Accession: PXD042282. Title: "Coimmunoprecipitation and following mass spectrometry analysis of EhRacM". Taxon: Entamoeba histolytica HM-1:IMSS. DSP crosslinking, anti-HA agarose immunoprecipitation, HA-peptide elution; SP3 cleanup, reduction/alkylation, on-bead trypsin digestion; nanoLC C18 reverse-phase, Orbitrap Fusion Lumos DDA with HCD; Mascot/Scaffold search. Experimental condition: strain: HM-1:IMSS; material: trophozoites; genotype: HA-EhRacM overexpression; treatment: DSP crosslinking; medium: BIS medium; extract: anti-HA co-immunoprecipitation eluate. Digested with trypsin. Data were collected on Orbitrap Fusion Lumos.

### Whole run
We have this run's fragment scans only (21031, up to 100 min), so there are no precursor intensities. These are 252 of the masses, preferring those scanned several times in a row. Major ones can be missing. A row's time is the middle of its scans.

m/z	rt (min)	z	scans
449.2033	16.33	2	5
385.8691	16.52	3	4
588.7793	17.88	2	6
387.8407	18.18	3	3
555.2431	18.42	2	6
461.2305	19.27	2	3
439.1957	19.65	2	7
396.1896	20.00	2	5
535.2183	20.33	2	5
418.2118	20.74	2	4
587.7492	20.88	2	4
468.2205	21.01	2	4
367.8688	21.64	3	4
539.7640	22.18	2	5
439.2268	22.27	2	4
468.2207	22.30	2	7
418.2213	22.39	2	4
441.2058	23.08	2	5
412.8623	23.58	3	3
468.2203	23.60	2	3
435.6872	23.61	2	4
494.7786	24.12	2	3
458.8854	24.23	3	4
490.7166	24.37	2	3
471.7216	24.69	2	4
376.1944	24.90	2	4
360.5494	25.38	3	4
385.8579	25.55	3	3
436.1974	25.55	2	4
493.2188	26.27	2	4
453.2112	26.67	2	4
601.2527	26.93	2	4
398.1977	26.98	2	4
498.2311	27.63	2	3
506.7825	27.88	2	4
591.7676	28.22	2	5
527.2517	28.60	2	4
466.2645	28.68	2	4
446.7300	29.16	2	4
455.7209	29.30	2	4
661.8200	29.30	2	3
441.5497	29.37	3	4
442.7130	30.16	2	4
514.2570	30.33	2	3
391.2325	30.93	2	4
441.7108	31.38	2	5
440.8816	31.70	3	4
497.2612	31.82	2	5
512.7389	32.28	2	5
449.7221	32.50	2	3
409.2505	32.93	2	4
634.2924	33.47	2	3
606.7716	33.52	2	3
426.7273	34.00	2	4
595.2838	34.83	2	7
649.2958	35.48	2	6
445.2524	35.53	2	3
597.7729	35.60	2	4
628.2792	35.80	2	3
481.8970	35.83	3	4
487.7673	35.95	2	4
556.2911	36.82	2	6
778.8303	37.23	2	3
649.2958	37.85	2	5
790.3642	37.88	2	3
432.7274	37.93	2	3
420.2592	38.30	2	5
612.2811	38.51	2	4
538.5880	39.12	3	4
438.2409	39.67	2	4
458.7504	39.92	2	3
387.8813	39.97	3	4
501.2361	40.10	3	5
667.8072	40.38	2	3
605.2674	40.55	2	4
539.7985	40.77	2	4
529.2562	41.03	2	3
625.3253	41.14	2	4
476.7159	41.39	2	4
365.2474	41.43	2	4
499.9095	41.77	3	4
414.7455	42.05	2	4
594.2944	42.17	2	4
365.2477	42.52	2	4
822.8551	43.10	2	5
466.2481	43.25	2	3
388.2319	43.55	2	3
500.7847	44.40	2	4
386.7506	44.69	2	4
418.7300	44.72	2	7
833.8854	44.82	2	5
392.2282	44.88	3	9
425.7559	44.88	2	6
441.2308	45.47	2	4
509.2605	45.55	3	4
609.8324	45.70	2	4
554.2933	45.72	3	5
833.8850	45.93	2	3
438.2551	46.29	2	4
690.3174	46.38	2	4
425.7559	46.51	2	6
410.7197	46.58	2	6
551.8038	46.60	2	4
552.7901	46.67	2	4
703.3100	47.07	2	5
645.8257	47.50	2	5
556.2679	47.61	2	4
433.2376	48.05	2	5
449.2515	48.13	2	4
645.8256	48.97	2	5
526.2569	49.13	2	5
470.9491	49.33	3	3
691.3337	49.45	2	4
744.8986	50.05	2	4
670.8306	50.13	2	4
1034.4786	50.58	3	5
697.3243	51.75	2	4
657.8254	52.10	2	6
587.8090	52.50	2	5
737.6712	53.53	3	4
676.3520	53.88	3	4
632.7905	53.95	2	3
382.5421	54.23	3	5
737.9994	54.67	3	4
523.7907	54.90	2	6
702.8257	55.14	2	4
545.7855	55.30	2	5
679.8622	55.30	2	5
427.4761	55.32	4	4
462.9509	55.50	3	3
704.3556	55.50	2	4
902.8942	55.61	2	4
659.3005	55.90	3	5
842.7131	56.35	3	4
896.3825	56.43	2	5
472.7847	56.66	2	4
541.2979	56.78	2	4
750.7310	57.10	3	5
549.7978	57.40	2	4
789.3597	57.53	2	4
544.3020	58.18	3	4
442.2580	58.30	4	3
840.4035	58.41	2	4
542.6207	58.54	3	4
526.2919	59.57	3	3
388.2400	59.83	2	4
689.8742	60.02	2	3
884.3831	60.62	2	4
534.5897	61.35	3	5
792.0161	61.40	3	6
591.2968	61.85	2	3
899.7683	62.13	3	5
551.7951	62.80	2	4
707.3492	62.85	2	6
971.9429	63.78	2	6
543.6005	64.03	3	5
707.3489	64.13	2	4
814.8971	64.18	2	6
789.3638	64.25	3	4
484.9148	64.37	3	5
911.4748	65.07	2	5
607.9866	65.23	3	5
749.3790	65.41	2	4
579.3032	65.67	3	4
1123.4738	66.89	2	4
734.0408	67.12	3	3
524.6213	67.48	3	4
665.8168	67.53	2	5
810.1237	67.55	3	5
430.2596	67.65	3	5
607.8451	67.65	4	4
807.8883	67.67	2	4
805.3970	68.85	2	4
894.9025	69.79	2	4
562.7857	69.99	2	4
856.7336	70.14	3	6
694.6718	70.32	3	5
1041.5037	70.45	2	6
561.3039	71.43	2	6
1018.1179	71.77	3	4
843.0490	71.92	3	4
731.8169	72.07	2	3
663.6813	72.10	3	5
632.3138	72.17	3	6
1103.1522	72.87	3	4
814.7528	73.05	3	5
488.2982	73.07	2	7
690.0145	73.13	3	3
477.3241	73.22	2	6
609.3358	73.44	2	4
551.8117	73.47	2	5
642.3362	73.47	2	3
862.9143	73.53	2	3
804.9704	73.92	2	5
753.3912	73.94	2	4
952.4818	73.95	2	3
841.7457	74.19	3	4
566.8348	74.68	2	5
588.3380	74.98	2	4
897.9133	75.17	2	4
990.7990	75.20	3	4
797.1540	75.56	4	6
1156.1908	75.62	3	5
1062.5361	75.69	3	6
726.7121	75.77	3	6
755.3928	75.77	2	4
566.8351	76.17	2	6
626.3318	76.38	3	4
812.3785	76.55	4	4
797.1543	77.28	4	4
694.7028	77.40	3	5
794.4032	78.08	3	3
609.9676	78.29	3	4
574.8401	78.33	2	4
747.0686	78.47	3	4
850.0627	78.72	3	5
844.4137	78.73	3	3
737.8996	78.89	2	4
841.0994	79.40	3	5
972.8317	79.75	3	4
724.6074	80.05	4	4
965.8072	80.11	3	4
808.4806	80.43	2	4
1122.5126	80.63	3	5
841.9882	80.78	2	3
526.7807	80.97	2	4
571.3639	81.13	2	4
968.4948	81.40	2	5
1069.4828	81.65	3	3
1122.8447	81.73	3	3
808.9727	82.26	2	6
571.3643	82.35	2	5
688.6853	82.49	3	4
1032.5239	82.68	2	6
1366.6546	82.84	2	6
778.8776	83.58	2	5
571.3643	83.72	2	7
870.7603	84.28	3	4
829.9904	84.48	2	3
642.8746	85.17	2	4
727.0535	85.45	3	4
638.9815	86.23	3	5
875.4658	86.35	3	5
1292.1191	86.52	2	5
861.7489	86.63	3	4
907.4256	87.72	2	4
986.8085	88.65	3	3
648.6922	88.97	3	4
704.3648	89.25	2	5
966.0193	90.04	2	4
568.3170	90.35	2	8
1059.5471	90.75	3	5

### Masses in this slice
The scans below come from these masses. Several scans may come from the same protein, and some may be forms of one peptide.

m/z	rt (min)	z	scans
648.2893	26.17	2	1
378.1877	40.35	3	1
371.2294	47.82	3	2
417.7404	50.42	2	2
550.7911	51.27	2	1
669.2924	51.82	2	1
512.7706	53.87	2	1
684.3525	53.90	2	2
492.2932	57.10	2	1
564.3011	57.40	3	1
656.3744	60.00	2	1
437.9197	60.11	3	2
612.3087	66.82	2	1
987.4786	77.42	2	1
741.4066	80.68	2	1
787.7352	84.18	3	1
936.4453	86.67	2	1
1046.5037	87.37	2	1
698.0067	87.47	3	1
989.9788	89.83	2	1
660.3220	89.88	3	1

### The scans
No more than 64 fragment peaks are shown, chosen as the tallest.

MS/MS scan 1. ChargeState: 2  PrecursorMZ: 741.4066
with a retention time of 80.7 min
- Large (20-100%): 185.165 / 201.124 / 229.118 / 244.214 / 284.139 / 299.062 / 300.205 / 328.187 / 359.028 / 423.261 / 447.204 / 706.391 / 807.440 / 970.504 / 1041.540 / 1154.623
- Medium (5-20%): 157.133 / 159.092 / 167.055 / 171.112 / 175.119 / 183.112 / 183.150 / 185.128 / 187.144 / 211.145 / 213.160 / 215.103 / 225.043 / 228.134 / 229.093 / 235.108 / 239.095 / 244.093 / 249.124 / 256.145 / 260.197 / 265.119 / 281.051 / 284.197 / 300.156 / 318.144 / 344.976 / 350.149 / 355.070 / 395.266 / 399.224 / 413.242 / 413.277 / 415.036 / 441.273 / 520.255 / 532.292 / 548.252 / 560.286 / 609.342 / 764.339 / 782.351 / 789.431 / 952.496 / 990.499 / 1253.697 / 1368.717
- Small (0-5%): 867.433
Sequence: IDVIAYTPWYIK - firm, 99%
Protein: Short chain dehydrogenase family protein (EHI_165070, C4M1Y9)
Fragment matches: b2+ 229.118, b3+ 328.187, y8+ 1041.540, y5+ 706.391, int. PWY 447.204, int. VI-CO 185.165, y7+ 970.504, a2+ 201.124, y6+ 807.440, int. PW 284.139, y9+ 1154.623, y3+ 423.261, int. VI 213.160, int. DVIA 399.224, int. PWYI 560.286, int. IA 185.128, y2+ 260.197, int. YTPW 548.252, y11+ 1368.717, int. PW-CO 256.145, int. DV 215.103, imm(W) 159.092, int. WY 350.149, y10+ 1253.697, int. YT 265.119, y4+ 609.342, int. VIA 284.197, b4+ 441.273, y7-H2O+ 952.496, int. IA-CO 157.133, int. AY 235.108, a4+ 413.277, y6-H2O+ 789.431

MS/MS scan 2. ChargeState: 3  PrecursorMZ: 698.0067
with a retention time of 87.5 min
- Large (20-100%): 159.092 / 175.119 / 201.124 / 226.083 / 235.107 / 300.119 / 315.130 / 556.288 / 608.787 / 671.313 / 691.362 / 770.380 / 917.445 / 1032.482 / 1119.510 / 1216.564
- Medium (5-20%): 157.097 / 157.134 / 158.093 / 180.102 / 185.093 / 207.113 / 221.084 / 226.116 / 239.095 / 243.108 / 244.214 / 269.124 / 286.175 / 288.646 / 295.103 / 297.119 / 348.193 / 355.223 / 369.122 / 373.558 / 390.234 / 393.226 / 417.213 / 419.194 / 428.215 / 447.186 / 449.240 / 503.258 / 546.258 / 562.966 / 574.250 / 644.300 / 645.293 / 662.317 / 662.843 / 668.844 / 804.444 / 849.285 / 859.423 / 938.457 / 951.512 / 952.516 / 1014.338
Sequence: ENAIYALTPSDFVDYAFR - firm, 99%
Protein: Short chain dehydrogenase family protein (EHI_165070, C4M1Y9)
Fragment matches: y10+ 1216.564, y5+ 671.313, y9+ 1119.510, y4+ 556.288, y6+ 770.380, y8+ 1032.482, y7+ 917.445, y10++ 608.787, int. PSD 300.119, b3+ 315.130, y1+ 175.119, b2-H2O+ 226.083, int. YA 235.107, b3-H2O+ 297.119, int. PS-CO 157.097, int. YALT 449.240, b6-NH3+ 645.293, int. PSDFV 546.258, b6+ 662.317, y3+ 393.226, int. PSDF 447.186, b5-NH3+ 574.250, b8-NH3+ 859.423, int. AIY 348.193, int. ALT 286.175, b6-H2O+ 644.300, y1-NH3+ 158.093, int. YA-CO 207.113, b4+ 428.215, int. PS 185.093

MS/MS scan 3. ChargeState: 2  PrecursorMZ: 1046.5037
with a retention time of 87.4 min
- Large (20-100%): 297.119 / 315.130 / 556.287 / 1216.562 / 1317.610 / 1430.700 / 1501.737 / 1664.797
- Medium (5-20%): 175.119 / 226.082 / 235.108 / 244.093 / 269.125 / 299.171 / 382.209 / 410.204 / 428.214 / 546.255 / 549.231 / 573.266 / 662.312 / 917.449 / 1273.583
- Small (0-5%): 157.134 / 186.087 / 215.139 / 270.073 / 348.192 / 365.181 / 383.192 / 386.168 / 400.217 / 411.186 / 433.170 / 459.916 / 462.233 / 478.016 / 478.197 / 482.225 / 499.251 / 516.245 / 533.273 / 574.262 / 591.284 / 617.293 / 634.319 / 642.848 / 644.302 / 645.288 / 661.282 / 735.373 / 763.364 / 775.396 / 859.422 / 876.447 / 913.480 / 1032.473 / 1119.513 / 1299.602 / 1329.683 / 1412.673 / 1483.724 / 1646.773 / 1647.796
The same neutral mass as scan 2, in a different charge state and at about the same time. The peaks in common include scan 2's b4+, b6+, y1+, y4+, y7+, y8+, y9+ and y10+.
Sequence: ENAIYALTPSDFVDYAFR - firm, 99%
Protein: Short chain dehydrogenase family protein (EHI_165070, C4M1Y9)
Fragment matches: y10+ 1216.562, b3+ 315.130, y11+ 1317.610, y14+ 1664.797, y13+ 1501.737, y4+ 556.287, y12+ 1430.700, b3-H2O+ 297.119, b2+ 244.093, y7+ 917.449, b4+ 428.214, b4-H2O+ 410.204, b6+ 662.312, b2-H2O+ 226.082, int. YA 235.108, y1+ 175.119, int. PSDFV 546.255, b5-H2O+ 573.266, int. NAI 299.171, b6-H2O+ 644.302, a4+ 400.217, y9+ 1119.513, int. AIY 348.192, b6-NH3+ 645.288, b5+ 591.284, b8+ 876.447, b8-NH3+ 859.422, int. PSDFVD 661.282, y11-H2O+ 1299.602, y13-H2O+ 1483.724, int. LT 215.139, a6+ 634.319, int. NA 186.087, y14-H2O+ 1646.773, y8+ 1032.473, b7+ 775.396, int. NAIY 462.233, b4-NH3+ 411.186, y12-H2O+ 1412.673

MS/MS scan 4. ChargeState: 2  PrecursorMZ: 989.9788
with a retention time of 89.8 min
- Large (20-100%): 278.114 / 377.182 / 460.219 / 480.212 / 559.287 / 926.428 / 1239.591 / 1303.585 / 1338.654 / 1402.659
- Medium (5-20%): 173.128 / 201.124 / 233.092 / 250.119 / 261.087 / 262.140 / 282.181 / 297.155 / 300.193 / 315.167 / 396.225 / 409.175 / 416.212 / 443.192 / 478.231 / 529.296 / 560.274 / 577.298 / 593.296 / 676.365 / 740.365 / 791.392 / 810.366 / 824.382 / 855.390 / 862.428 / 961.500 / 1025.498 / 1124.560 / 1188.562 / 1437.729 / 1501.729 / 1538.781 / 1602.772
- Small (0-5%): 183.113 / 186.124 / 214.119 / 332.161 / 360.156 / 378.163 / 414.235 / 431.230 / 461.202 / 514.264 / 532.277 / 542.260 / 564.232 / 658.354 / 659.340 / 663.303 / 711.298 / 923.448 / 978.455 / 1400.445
Sequence: YNVTVVDYVADFIAM[+15.9949]DK - firm, 99%
Protein: Short chain dehydrogenase family protein (EHI_165070, C4M1Y9)
Fragment matches: b2+ 278.114, b4-H2O+ 460.219, y12+ 1402.659, y4+ 480.212, y11+ 1303.585, y12-CH4SO+ 1338.654, b3+ 377.182, b11+ 1239.591, y8+ 926.428, b5-H2O+ 559.287, y6+ 740.365, y3+ 409.175, y8-CH4SO+ 862.428, b4+ 478.231, y14+ 1602.772, y10+ 1188.562, y7+ 855.390, int. VT 201.124, y9+ 1025.498, y4-CH4SO+ 416.212, y14-CH4SO+ 1538.781, int. NVT-H2O 297.155, b2-NH3+ 261.087, y9-CH4SO+ 961.500, y13+ 1501.729, b6+ 676.365, b5+ 577.298, b7+ 791.392, b5-NH3+ 560.274, b10+ 1124.560, y5+ 593.296, a2+ 250.119, y2+ 262.140, int. VTV 300.193, y13-CH4SO+ 1437.729, int. VT-CO 173.128, y5-CH4SO+ 529.296, int. VTV-H2O 282.181, int. NVT 315.167, int. NV-CO 186.124, int. VT-H2O 183.113, b6-NH3+ 659.340, int. VDY 378.163, int. NV 214.119, int. NVTV 414.235, b4-NH3+ 461.202, b3-NH3+ 360.156, b6-H2O+ 658.354

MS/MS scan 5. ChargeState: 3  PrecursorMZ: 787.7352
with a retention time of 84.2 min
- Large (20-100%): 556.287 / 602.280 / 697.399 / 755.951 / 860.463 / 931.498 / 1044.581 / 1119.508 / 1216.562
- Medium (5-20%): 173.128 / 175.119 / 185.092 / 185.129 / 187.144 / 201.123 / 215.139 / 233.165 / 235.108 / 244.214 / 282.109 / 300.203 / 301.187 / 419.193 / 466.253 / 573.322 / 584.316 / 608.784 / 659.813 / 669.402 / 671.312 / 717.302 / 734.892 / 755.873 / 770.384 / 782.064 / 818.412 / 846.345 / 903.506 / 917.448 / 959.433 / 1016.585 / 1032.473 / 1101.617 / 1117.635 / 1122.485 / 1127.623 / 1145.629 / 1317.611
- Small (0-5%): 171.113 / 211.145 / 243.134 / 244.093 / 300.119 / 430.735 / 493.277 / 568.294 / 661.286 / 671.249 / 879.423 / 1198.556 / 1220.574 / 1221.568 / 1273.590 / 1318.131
Relative to scan 2, the neutral mass is about 269.19 Da heavier. Shared peaks include scan 2's y4+, y5+, y6+, y7+, y8+, y9+, y10+ and y10++. Shifted by that mass: scan 2's b3+ to 584.316 (b5+ here), b4+ to 697.399 (b6+ here), b6+ to 931.498 (b8+ here).
Sequence: IRENAIYALTPSDFVDYAFR - firm, 99%
Protein: Short chain dehydrogenase family protein (EHI_165070, C4M1Y9)
Fragment matches: y10+ 1216.562, b8+ 931.498, y4+ 556.287, b7+ 860.463, b6+ 697.399, b9+ 1044.581, y9+ 1119.508, y7+ 917.448, b10+ 1145.629, y8+ 1032.473, y6+ 770.384, y5+ 671.312, y10++ 608.784, a10+ 1117.635, y1+ 175.119, b5+ 584.316, y11+ 1317.611, int. LT 215.139, b10++ 573.322, a9+ 1016.585, b8++ 466.253, a8+ 903.506, int. PS 185.092, b10-H2O+ 1127.623, int. AI 185.129, int. YA 235.108, precursor-NH3+++ 782.064, a6+ 669.402, int. PSD-H2O 282.109, int. LT-CO 187.144, b7++ 430.735, int. PSD 300.119, int. EN 244.093, int. PSDFVD 661.286, y10-H2O+ 1198.556

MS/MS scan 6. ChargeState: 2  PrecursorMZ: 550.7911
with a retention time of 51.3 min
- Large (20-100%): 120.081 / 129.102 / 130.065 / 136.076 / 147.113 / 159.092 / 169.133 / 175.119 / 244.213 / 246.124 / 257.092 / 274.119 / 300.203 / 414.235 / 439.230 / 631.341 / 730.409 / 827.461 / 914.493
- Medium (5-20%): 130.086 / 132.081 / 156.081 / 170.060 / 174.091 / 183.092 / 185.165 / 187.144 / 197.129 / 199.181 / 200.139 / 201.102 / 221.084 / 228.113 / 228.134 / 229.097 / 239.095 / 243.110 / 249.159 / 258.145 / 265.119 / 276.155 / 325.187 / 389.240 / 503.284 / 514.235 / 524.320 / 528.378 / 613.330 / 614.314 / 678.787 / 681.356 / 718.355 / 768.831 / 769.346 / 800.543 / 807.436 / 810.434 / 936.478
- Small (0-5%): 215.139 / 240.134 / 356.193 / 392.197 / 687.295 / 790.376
Sequence: WSPVQNIEK - firm, 99%
Protein: E2 ubiquitin-conjugating enzyme (EHI_124480, C4LZI4)
Fragment matches: y7+ 827.461, y7++ 414.235, imm(W) 159.092, y5+ 631.341, y6+ 730.409, y1-H2O+ 129.102, y1+ 147.113, y8+ 914.493, int. PV-CO 169.133, int. PVQN 439.230, b2+ 274.119, a2+ 246.124, y5-NH3+ 614.314, y4+ 503.284, int. PV 197.129, y1-NH3+ 130.086, int. PVQ 325.187, y2+ 276.155, int. PVQNIE 681.356, y2-H2O+ 258.145, y5-H2O+ 613.330, y7-NH3+ 810.434, y3+ 389.240, int. QN 243.110, int. VQ 228.134, int. VQ-CO 200.139, int. QNI 356.193

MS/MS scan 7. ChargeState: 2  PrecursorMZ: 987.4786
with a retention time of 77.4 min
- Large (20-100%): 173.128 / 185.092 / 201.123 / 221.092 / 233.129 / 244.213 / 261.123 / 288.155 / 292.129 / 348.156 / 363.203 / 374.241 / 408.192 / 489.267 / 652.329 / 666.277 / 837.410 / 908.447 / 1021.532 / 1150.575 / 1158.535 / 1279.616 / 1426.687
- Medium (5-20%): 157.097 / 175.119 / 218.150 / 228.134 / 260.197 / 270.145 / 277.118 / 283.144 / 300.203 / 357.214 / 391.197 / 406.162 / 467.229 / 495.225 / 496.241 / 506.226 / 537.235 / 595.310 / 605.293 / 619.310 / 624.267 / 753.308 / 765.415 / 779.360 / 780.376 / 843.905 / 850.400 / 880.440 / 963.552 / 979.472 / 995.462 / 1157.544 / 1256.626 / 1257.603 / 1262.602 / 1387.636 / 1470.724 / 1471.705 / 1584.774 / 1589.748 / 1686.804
Sequence: LSSGKC[+57.0215]YHMYPRTFAR - speculative, 30%
Protein: Helicase, putative (EHI_090040, C4MA27), if the peptide is right
Fragment matches: a2+ 173.128, b2+ 201.123, b3+ 288.155, y13+ 1686.804, y13++ 843.905, b3-H2O+ 270.145, y1+ 175.119

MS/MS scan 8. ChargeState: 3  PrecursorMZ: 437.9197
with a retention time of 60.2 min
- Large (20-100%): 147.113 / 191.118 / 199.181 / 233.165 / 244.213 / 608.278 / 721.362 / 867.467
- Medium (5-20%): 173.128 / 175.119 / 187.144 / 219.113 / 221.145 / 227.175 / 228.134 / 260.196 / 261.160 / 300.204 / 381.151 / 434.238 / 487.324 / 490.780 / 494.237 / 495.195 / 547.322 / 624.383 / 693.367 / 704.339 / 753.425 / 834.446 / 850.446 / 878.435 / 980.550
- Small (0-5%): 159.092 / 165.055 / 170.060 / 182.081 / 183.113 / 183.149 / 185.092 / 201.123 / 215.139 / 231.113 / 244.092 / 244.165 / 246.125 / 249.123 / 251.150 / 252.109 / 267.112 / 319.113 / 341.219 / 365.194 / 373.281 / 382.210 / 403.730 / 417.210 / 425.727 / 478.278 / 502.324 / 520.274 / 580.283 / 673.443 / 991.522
Sequence: AFLINEHNLIK - firm, 99%
Protein: 60S ribosomal protein L34, putative (EHI_167050, C4LYA7)
Fragment matches: a2+ 191.118, y7+ 867.467, int. LI-CO 199.181, y1+ 147.113, int. FL-CO 233.165, y8++ 490.780, b2+ 219.113, y7++ 434.238, int. NEHN 495.195, y8+ 980.550, y5+ 624.383, y6+ 753.425, y4+ 487.324, int. FL 261.160, y9++ 547.322, y2+ 260.196, y7-NH3+ 850.446, int. LI 227.175, int. NEH 381.151, int. INEH 494.237, y3++ 187.144, int. IN 228.134, int. LIN 341.219, y3+ 373.281, int. HNLI 478.278, int. HN 252.109, int. NE 244.092, y7-NH3++ 425.727, y4++ 244.165, int. HNL 365.194

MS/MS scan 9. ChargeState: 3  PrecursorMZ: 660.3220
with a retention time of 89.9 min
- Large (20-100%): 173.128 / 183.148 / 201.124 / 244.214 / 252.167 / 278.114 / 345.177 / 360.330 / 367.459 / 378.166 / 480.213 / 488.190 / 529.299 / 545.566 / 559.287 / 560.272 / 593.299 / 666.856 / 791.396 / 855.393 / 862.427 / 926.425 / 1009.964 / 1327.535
The same neutral mass as scan 4, at another charge and at about the same time. Shared peaks include scan 4's b2+, b7+, y4+, y5+, y7+ and y8+.
Sequence: YNVTVVDYVADFIAM[+15.9949]DK - good, 90%
Protein: Short chain dehydrogenase family protein (EHI_165070, C4M1Y9)
Fragment matches: y4+ 480.213, y8+ 926.425, b2+ 278.114, y8-CH4SO+ 862.427, y7+ 855.393, b7+ 791.396, y5+ 593.299, int. VT-CO 173.128, int. VT 201.124, int. VDY 378.166, y3-CH4SO+ 345.177, y5-CH4SO+ 529.299, b5-NH3+ 560.272, b5-H2O+ 559.287

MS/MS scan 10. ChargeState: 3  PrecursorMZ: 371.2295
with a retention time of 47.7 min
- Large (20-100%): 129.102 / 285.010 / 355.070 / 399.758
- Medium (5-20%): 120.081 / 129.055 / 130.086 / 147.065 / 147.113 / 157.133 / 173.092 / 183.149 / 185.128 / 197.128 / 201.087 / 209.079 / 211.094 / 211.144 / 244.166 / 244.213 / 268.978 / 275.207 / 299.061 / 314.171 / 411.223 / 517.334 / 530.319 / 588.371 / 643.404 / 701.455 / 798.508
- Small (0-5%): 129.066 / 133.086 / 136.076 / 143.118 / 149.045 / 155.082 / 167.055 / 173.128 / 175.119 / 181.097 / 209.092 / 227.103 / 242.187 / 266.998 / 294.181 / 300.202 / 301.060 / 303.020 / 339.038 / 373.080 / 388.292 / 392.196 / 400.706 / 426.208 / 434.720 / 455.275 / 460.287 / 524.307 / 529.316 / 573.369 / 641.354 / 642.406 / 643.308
Sequence: LAEPLAELKK - firm, 99%
Protein: Short chain dehydrogenase family protein (EHI_165070, C4M1Y9)
Fragment matches: y1-H2O+ 129.102, y7++ 399.758, y5+ 588.371, y1+ 147.113, a2+ 157.133, y7+ 798.508, b2+ 185.128, y6+ 701.455, y1-NH3+ 130.086, b4+ 411.223, b3+ 314.171, y2+ 275.207, y4+ 517.334, y8-H2O++ 455.275, y3+ 388.292, b5+ 524.307

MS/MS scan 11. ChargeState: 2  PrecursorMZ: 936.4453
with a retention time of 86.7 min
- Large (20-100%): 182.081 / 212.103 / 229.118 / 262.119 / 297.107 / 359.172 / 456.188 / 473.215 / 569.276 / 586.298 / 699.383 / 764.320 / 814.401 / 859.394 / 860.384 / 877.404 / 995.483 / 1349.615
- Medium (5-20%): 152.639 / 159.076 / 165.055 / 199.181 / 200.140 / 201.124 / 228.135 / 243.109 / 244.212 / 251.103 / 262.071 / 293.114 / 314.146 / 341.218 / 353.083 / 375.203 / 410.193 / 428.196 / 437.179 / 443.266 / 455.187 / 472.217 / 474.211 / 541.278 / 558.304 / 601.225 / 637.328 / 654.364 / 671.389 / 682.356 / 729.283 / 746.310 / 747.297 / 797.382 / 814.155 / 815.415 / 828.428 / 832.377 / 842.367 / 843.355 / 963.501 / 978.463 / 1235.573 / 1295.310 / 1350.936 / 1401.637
Sequence: GTANQYELPNFNLIDY - firm, 99%
Protein: Uncharacterized protein (EHI_158120, C4M2D1)
Fragment matches: int. PNFNL 586.298, int. PNFN 473.215, y2+ 297.107, b3-H2O+ 212.103, int. PNFNLI 699.383, y1+ 182.081, b8-NH3+ 860.384, b8+ 877.404, y8+ 995.483, int. PNF 359.172, b8-H2O+ 859.394, b7+ 764.320, b12+ 1349.615, b7-NH3+ 747.297, b5-NH3+ 455.187, int. FNL 375.203, int. NLI 341.218, b11+ 1235.573, b5+ 472.217, y3+ 410.193, int. ANQ 314.146, b2+ 159.076, y5+ 637.328, b7-H2O+ 746.310, y8-NH3+ 978.463

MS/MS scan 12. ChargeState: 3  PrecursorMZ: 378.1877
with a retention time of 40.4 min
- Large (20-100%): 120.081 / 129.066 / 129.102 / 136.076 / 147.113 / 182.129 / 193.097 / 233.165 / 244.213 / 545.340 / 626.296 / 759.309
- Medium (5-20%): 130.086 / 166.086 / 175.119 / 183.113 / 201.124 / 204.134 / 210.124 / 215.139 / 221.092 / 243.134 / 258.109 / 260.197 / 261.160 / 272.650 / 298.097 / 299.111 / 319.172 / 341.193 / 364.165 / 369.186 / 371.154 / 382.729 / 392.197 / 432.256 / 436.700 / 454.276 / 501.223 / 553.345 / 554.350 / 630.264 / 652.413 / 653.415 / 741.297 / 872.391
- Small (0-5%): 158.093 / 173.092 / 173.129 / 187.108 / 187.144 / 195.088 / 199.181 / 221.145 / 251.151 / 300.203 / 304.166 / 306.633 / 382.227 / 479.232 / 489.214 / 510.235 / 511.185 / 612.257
Sequence: LFLEEHC[+57.0215]GK - firm, 99%
Protein: Uncharacterized protein (EHI_158120, C4M2D1)
Fragment matches: imm(F) 120.081, a2+ 233.165, y1-H2O+ 129.102, y6+ 759.309, y1+ 147.113, y5+ 630.264, y2+ 204.134, y7++ 436.700, y4+ 501.223, b2+ 261.160, y1-NH3+ 130.086, y3+ 364.165, y6-H2O+ 741.297, y7+ 872.391, y6-H2O++ 371.154, y2-NH3+ 187.108, y8++ 510.235, y5-H2O+ 612.257, y5-H2O++ 306.633
Apparently also in the isolation window: GYGAEVVLHGK, 3+, precursor 377.21. Ions: b2+ 221.092, y3+ 341.193, y4+ 454.276, y5+ 553.345, y6+ 652.413

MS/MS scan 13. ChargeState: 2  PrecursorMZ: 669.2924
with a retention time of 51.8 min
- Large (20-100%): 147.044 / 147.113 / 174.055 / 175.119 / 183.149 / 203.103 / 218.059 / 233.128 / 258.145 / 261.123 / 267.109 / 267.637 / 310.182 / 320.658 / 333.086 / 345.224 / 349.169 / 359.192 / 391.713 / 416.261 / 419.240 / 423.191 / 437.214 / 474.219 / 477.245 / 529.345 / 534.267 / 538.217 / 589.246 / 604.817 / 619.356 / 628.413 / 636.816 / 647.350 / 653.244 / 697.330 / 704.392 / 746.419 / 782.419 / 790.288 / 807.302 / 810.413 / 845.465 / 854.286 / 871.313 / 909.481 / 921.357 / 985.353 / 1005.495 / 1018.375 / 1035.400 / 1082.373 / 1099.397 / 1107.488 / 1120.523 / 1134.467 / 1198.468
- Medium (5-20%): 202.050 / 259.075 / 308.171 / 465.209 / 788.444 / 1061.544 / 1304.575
Sequence: C[+57.0215]GDC[+57.0215]GC[+57.0215]VLAGIR - firm, 99%
Protein: 60S ribosomal protein L34, putative (EHI_167050, C4LYA7)
Fragment matches: y8+ 845.465, y9+ 1005.495, b3+ 333.086, y5+ 529.345, y4+ 416.261, y1+ 175.119, y10+ 1120.523, y3+ 345.224, b2+ 218.059, y6+ 628.413, y7+ 788.444

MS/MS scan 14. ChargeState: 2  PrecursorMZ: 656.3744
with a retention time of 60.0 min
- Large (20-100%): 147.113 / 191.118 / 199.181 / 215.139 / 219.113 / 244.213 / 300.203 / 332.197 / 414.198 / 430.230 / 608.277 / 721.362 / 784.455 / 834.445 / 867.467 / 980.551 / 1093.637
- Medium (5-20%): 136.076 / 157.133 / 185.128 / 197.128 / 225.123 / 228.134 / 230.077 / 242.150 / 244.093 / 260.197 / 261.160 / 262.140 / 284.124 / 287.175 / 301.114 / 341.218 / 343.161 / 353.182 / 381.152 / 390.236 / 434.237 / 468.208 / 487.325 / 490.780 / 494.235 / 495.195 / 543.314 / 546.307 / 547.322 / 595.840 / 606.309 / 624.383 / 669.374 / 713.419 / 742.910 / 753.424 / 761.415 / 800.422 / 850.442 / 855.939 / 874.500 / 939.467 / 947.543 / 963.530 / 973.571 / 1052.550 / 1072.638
The same neutral mass as scan 8, in a different charge state and at about the same time. Recurring here: scan 8's y4+, y5+, y6+, y7+, y7++, y8+, y8++ and y9++.
Sequence: AFLINEHNLIK - firm, 99%
Protein: 60S ribosomal protein L34, putative (EHI_167050, C4LYA7)
Fragment matches: b2+ 219.113, a2+ 191.118, y7+ 867.467, y8+ 980.551, b3+ 332.197, y1+ 147.113, y9+ 1093.637, y5+ 624.383, y6+ 753.424, y9++ 547.322, b9+ 1052.550, y8++ 490.780, int. NEHN 495.195, y2+ 260.197, y7-NH3+ 850.442, y4+ 487.325, b8+ 939.467, int. NE 244.093, y7++ 434.237, int. FL 261.160, int. LIN 341.218, int. INEH 494.235, int. NEH 381.152, y8-NH3+ 963.530, int. IN 228.134
Apparently also in the isolation window: IANDIAAVIPADK, 2+, precursor 655.87. Ions: b2+ 185.128, y2+ 262.140, b4+ 414.198, y4+ 430.230, y5+ 543.314, y7+ 713.419, y8+ 784.455

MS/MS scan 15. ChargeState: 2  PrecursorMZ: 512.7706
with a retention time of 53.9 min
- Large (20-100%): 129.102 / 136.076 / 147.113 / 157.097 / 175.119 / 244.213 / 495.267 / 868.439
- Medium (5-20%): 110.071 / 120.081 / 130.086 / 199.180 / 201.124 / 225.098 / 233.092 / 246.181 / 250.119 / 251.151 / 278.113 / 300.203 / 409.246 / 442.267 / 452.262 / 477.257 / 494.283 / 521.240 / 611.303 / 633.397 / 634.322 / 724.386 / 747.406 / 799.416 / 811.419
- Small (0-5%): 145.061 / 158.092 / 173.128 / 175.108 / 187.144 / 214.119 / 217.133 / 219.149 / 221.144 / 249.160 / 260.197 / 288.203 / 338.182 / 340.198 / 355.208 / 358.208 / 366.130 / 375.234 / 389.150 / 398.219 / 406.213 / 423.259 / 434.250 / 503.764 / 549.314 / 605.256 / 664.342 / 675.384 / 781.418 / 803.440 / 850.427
Sequence: GVGSLSDYVK - firm, 99%
Protein: Uncharacterized protein (EHI_158120, C4M2D1)
Fragment matches: a2+ 129.102, imm(Y) 136.076, y8+ 868.439, b2+ 157.097, y1+ 147.113, y1-NH3+ 130.086, y5+ 611.303, y6+ 724.386, int. SL 201.124, y3+ 409.246, y2+ 246.181, y7+ 811.419, int. SL-CO 173.128, y8-H2O+ 850.427, int. SDY 366.130, int. GS 145.061, precursor-H2O++ 503.764, y7++ 406.213, b3+ 214.119

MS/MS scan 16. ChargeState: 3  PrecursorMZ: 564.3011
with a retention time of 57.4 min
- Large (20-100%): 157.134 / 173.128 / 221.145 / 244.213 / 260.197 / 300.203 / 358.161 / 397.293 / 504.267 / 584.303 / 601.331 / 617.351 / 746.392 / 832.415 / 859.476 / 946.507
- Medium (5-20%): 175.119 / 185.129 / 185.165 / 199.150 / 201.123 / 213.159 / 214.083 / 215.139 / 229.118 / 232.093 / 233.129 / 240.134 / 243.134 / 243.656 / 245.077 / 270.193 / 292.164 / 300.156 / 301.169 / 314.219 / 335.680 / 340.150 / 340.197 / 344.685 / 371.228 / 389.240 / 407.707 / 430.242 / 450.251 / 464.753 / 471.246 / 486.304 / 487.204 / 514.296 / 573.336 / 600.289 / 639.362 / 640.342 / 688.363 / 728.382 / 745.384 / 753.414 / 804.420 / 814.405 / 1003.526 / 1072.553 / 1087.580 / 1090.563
Sequence: AIFVDTEPTVIDEIK via the M+1 peak - speculative, 25%; or LTWISSASETQRVGR - speculative, 25%
More than one sequence is compatible with the scan.
Protein: Tubulin alpha chain (A-TUB, P31017), if the peptide is right
Fragment matches, assuming the first: y5+ 617.351, y4+ 504.267, y2+ 260.197, a2+ 157.134, y3-H2O+ 371.228, y3+ 389.240, b2+ 185.129

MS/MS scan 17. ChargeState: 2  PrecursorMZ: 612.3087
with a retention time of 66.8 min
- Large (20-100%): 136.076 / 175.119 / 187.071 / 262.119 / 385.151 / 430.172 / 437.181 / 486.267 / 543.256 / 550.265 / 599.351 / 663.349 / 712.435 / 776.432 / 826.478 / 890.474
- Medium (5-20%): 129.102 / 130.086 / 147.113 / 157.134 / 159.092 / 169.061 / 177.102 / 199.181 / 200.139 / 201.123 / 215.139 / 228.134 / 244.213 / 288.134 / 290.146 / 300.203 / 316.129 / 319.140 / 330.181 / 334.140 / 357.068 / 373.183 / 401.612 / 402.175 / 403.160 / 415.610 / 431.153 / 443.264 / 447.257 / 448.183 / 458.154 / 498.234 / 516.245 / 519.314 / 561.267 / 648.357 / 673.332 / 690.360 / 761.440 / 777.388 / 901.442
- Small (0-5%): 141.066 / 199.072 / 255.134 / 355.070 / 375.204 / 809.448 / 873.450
Sequence: EGFNLIIM[+15.9949]DR - firm, 99%
Protein: Short chain dehydrogenase family protein (EHI_165070, C4M1Y9)
Fragment matches: y4+ 550.265, y5+ 663.349, y5-CH4SO+ 599.351, y4-CH4SO+ 486.267, y6+ 776.432, b5-H2O+ 543.256, y7+ 890.474, y7-CH4SO+ 826.478, y6-CH4SO+ 712.435, y1+ 175.119, y3+ 437.181, int. FN 262.119, b2+ 187.071, b4-H2O+ 430.172, b3-H2O+ 316.129, b2-H2O+ 169.061, y3-CH4SO+ 373.183, b4-NH3+ 431.153, int. NL-CO 200.139, int. NL 228.134, y2+ 290.146, int. GFN 319.140, b4+ 448.183, b3+ 334.140, b5+ 561.267, y7-NH3+ 873.450, int. FNL 375.204

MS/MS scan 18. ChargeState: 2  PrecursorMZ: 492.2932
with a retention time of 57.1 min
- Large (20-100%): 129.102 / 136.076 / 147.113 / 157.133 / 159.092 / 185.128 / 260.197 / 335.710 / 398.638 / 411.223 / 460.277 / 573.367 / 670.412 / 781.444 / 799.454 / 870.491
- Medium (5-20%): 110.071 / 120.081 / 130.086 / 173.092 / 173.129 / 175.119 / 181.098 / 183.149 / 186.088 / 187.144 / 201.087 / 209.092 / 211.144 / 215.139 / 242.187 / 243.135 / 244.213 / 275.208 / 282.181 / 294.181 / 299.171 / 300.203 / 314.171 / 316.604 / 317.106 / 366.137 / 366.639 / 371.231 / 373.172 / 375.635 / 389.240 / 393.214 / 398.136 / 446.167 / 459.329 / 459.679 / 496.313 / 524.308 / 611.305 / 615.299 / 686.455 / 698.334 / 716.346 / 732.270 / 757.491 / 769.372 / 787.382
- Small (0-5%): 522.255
Against scan 10, the neutral mass is about 128.09 Da lighter. The peaks in common include scan 10's b2+, b3+, b4+, b5+ and y1+. Shifted by that mass, divided by the ion's charge: scan 10's y3+ to 260.197 (y2+ here), y4+ to 389.240 (y3+ here), y5+ to 460.277 (y4+ here), y7+ to 670.412 (y6+ here), y7++ to 335.710 (y6++ here).
Sequence: LAEPLAELK - firm, 99%
Protein: Short chain dehydrogenase family protein (EHI_165070, C4M1Y9)
Fragment matches: y6+ 670.412, b2+ 185.128, a2+ 157.133, y1-H2O+ 129.102, y8+ 870.491, y4+ 460.277, y1+ 147.113, y7-H2O+ 781.444, b4+ 411.223, y6++ 335.710, y7+ 799.454, y2+ 260.197, int. AE 201.087, b3+ 314.171, int. EL-CO 215.139, b5+ 524.308, y1-NH3+ 130.086, b4-H2O+ 393.214, y3+ 389.240, int. PL-CO 183.149, int. PLA 282.181, y3-H2O+ 371.231, y2-H2O+ 242.187, int. PL 211.144, a5+ 496.313, int. EL 243.135, int. AE-CO 173.092

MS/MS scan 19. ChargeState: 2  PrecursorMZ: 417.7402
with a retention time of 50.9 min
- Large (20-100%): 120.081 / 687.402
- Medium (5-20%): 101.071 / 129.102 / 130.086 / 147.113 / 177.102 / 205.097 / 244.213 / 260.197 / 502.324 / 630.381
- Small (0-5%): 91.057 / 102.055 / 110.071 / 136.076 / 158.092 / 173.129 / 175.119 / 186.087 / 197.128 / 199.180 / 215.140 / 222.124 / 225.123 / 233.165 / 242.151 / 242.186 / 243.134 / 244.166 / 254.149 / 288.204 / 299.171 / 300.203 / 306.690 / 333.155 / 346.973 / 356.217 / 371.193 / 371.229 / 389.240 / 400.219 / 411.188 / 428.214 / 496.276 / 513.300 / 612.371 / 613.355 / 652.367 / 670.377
Sequence: FGQLELK - firm, 99%
Protein: Short chain dehydrogenase family protein (EHI_165070, C4M1Y9)
Fragment matches: imm(F) 120.081, y6+ 687.402, y2+ 260.197, y1+ 147.113, y4+ 502.324, imm(Q) 101.071, y1-H2O+ 129.102, b2+ 205.097, a2+ 177.102, y1-NH3+ 130.086, y5+ 630.381, y5-NH3+ 613.355, int. GQ 186.087, y6-NH3+ 670.377, int. LE 243.134, y3-H2O+ 371.229, int. GQLE 428.214, b3+ 333.155, int. GQL 299.171, y3+ 389.240, y5-H2O+ 612.371, y5-H2O++ 306.690, y2-H2O+ 242.186, imm(E) 102.055, int. QLE 371.193, int. LE-CO 215.140, int. QL 242.151, int. LE-H2O 225.123, int. LEL 356.217, int. GQ-CO 158.092

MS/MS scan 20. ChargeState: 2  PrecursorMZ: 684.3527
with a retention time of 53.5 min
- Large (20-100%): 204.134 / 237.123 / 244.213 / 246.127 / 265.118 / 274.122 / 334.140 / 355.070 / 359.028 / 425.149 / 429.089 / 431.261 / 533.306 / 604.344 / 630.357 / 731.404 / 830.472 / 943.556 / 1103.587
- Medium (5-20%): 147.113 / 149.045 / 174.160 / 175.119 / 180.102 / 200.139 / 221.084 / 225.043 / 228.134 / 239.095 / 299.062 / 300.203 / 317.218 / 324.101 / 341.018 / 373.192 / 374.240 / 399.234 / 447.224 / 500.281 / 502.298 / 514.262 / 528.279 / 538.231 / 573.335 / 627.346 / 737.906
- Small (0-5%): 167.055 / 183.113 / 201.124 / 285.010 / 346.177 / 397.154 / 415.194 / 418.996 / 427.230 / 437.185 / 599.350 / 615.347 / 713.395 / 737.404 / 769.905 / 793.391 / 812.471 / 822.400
Sequence: TYC[+57.0215]IVTGAAGGIGK - firm, 99%
Protein: Short chain dehydrogenase family protein (EHI_165070, C4M1Y9)
Fragment matches: a2+ 237.123, y10+ 830.472, y9+ 731.404, b3+ 425.149, int. C[+57.0215]I-CO 246.127, y8+ 630.357, y12+ 1103.587, y11+ 943.556, b2+ 265.118, int. C[+57.0215]I 274.122, y5+ 431.261, y2+ 204.134, y6+ 502.298, y1+ 147.113, y4+ 374.240, y7+ 573.335, int. YC[+57.0215] 324.101, b4+ 538.231, int. C[+57.0215]IV 373.192, y3+ 317.218, int. GGI 228.134, int. VT-H2O 183.113, a3+ 397.154, int. VT 201.124, int. YC[+57.0215]I 437.185, y9-H2O+ 713.395

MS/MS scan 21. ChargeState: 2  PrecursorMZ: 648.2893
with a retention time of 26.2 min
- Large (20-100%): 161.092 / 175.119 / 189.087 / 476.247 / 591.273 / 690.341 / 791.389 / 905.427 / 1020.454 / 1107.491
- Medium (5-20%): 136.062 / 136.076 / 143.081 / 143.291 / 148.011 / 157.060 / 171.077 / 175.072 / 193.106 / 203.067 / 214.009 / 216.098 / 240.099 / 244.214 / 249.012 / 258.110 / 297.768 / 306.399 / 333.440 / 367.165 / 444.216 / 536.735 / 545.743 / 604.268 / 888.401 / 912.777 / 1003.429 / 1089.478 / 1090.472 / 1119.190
Sequence: TSSDNTVDSVDR - firm, 99%
Protein: Uncharacterized protein (EHI_158120, C4M2D1)
Fragment matches: y5+ 591.273, y10+ 1107.491, y6+ 690.341, y4+ 476.247, a2+ 161.092, y7+ 791.389, b2+ 189.087, y8+ 905.427, y1+ 175.119, y9+ 1020.454, b2-H2O+ 171.077, b3-H2O+ 258.110, y10-NH3+ 1090.472, int. SS 175.072, y9-NH3+ 1003.429, int. NT 216.098, y8-H2O++ 444.216, y10-H2O+ 1089.478, y8-NH3+ 888.401, int. SS-H2O 157.060, int. SD 203.067

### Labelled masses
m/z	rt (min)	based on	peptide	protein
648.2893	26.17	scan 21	TSSDNTVDSVDR	Uncharacterized protein (C4M2D1)
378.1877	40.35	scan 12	LFLEEHC[+57.0215]GK	Uncharacterized protein (C4M2D1)
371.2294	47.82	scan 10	LAEPLAELKK	Short chain dehydrogenase family protein (C4M1Y9)
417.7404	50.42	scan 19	FGQLELK	Short chain dehydrogenase family protein (C4M1Y9)
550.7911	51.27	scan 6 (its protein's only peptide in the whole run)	WSPVQNIEK	E2 ubiquitin-conjugating enzyme (C4LZI4) (rests on one peptide)
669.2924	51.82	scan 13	C[+57.0215]GDC[+57.0215]GC[+57.0215]VLAGIR	60S ribosomal protein L34, putative (C4LYA7)
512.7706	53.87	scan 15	GVGSLSDYVK	Uncharacterized protein (C4M2D1)
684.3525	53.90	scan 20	TYC[+57.0215]IVTGAAGGIGK	Short chain dehydrogenase family protein (C4M1Y9)
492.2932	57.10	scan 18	LAEPLAELK	Short chain dehydrogenase family protein (C4M1Y9)
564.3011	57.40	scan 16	AIFVDTEPTVIDEIK via the M+1 peak (only a guess)	A-TUB, if the peptide is right
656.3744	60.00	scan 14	AFLINEHNLIK	60S ribosomal protein L34, putative (C4LYA7)
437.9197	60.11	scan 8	AFLINEHNLIK	60S ribosomal protein L34, putative (C4LYA7)
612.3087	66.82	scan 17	EGFNLIIM[+15.9949]DR	Short chain dehydrogenase family protein (C4M1Y9)
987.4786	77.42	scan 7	LSSGKC[+57.0215]YHMYPRTFAR (only a guess)	Helicase, putative (C4MA27), if the peptide is right
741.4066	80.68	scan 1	IDVIAYTPWYIK	Short chain dehydrogenase family protein (C4M1Y9)
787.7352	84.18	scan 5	IRENAIYALTPSDFVDYAFR	Short chain dehydrogenase family protein (C4M1Y9)
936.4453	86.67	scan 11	GTANQYELPNFNLIDY	Uncharacterized protein (C4M2D1)
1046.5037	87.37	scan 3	ENAIYALTPSDFVDYAFR	Short chain dehydrogenase family protein (C4M1Y9)
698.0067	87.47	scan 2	ENAIYALTPSDFVDYAFR	Short chain dehydrogenase family protein (C4M1Y9)
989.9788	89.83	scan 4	YNVTVVDYVADFIAM[+15.9949]DK	Short chain dehydrogenase family protein (C4M1Y9)
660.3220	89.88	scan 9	YNVTVVDYVADFIAM[+15.9949]DK	Short chain dehydrogenase family protein (C4M1Y9)

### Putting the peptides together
- Scans 1, 2, 3, 4, 5, 9, 10, 17, 18, 19 and 20: 9 peptides of Short chain dehydrogenase family protein (EHI_165070, C4M1Y9). These scans cover residues 51-64, 73-92, 98-114, 147-153, 226-237 and 243-262 of its 323 residues.
- Scans 8, 13 and 14: 2 peptides of 60S ribosomal protein L34, putative (EHI_167050, C4LYA7). These scans cover residues 44-55 and 92-102 of its 137 residues.
- Scans 11, 12, 15 and 21: 4 peptides of Uncharacterized protein (EHI_158120, C4M2D1). These scans cover residues 173-184, 222-231, 349-357 and 502-517 of its 517 residues.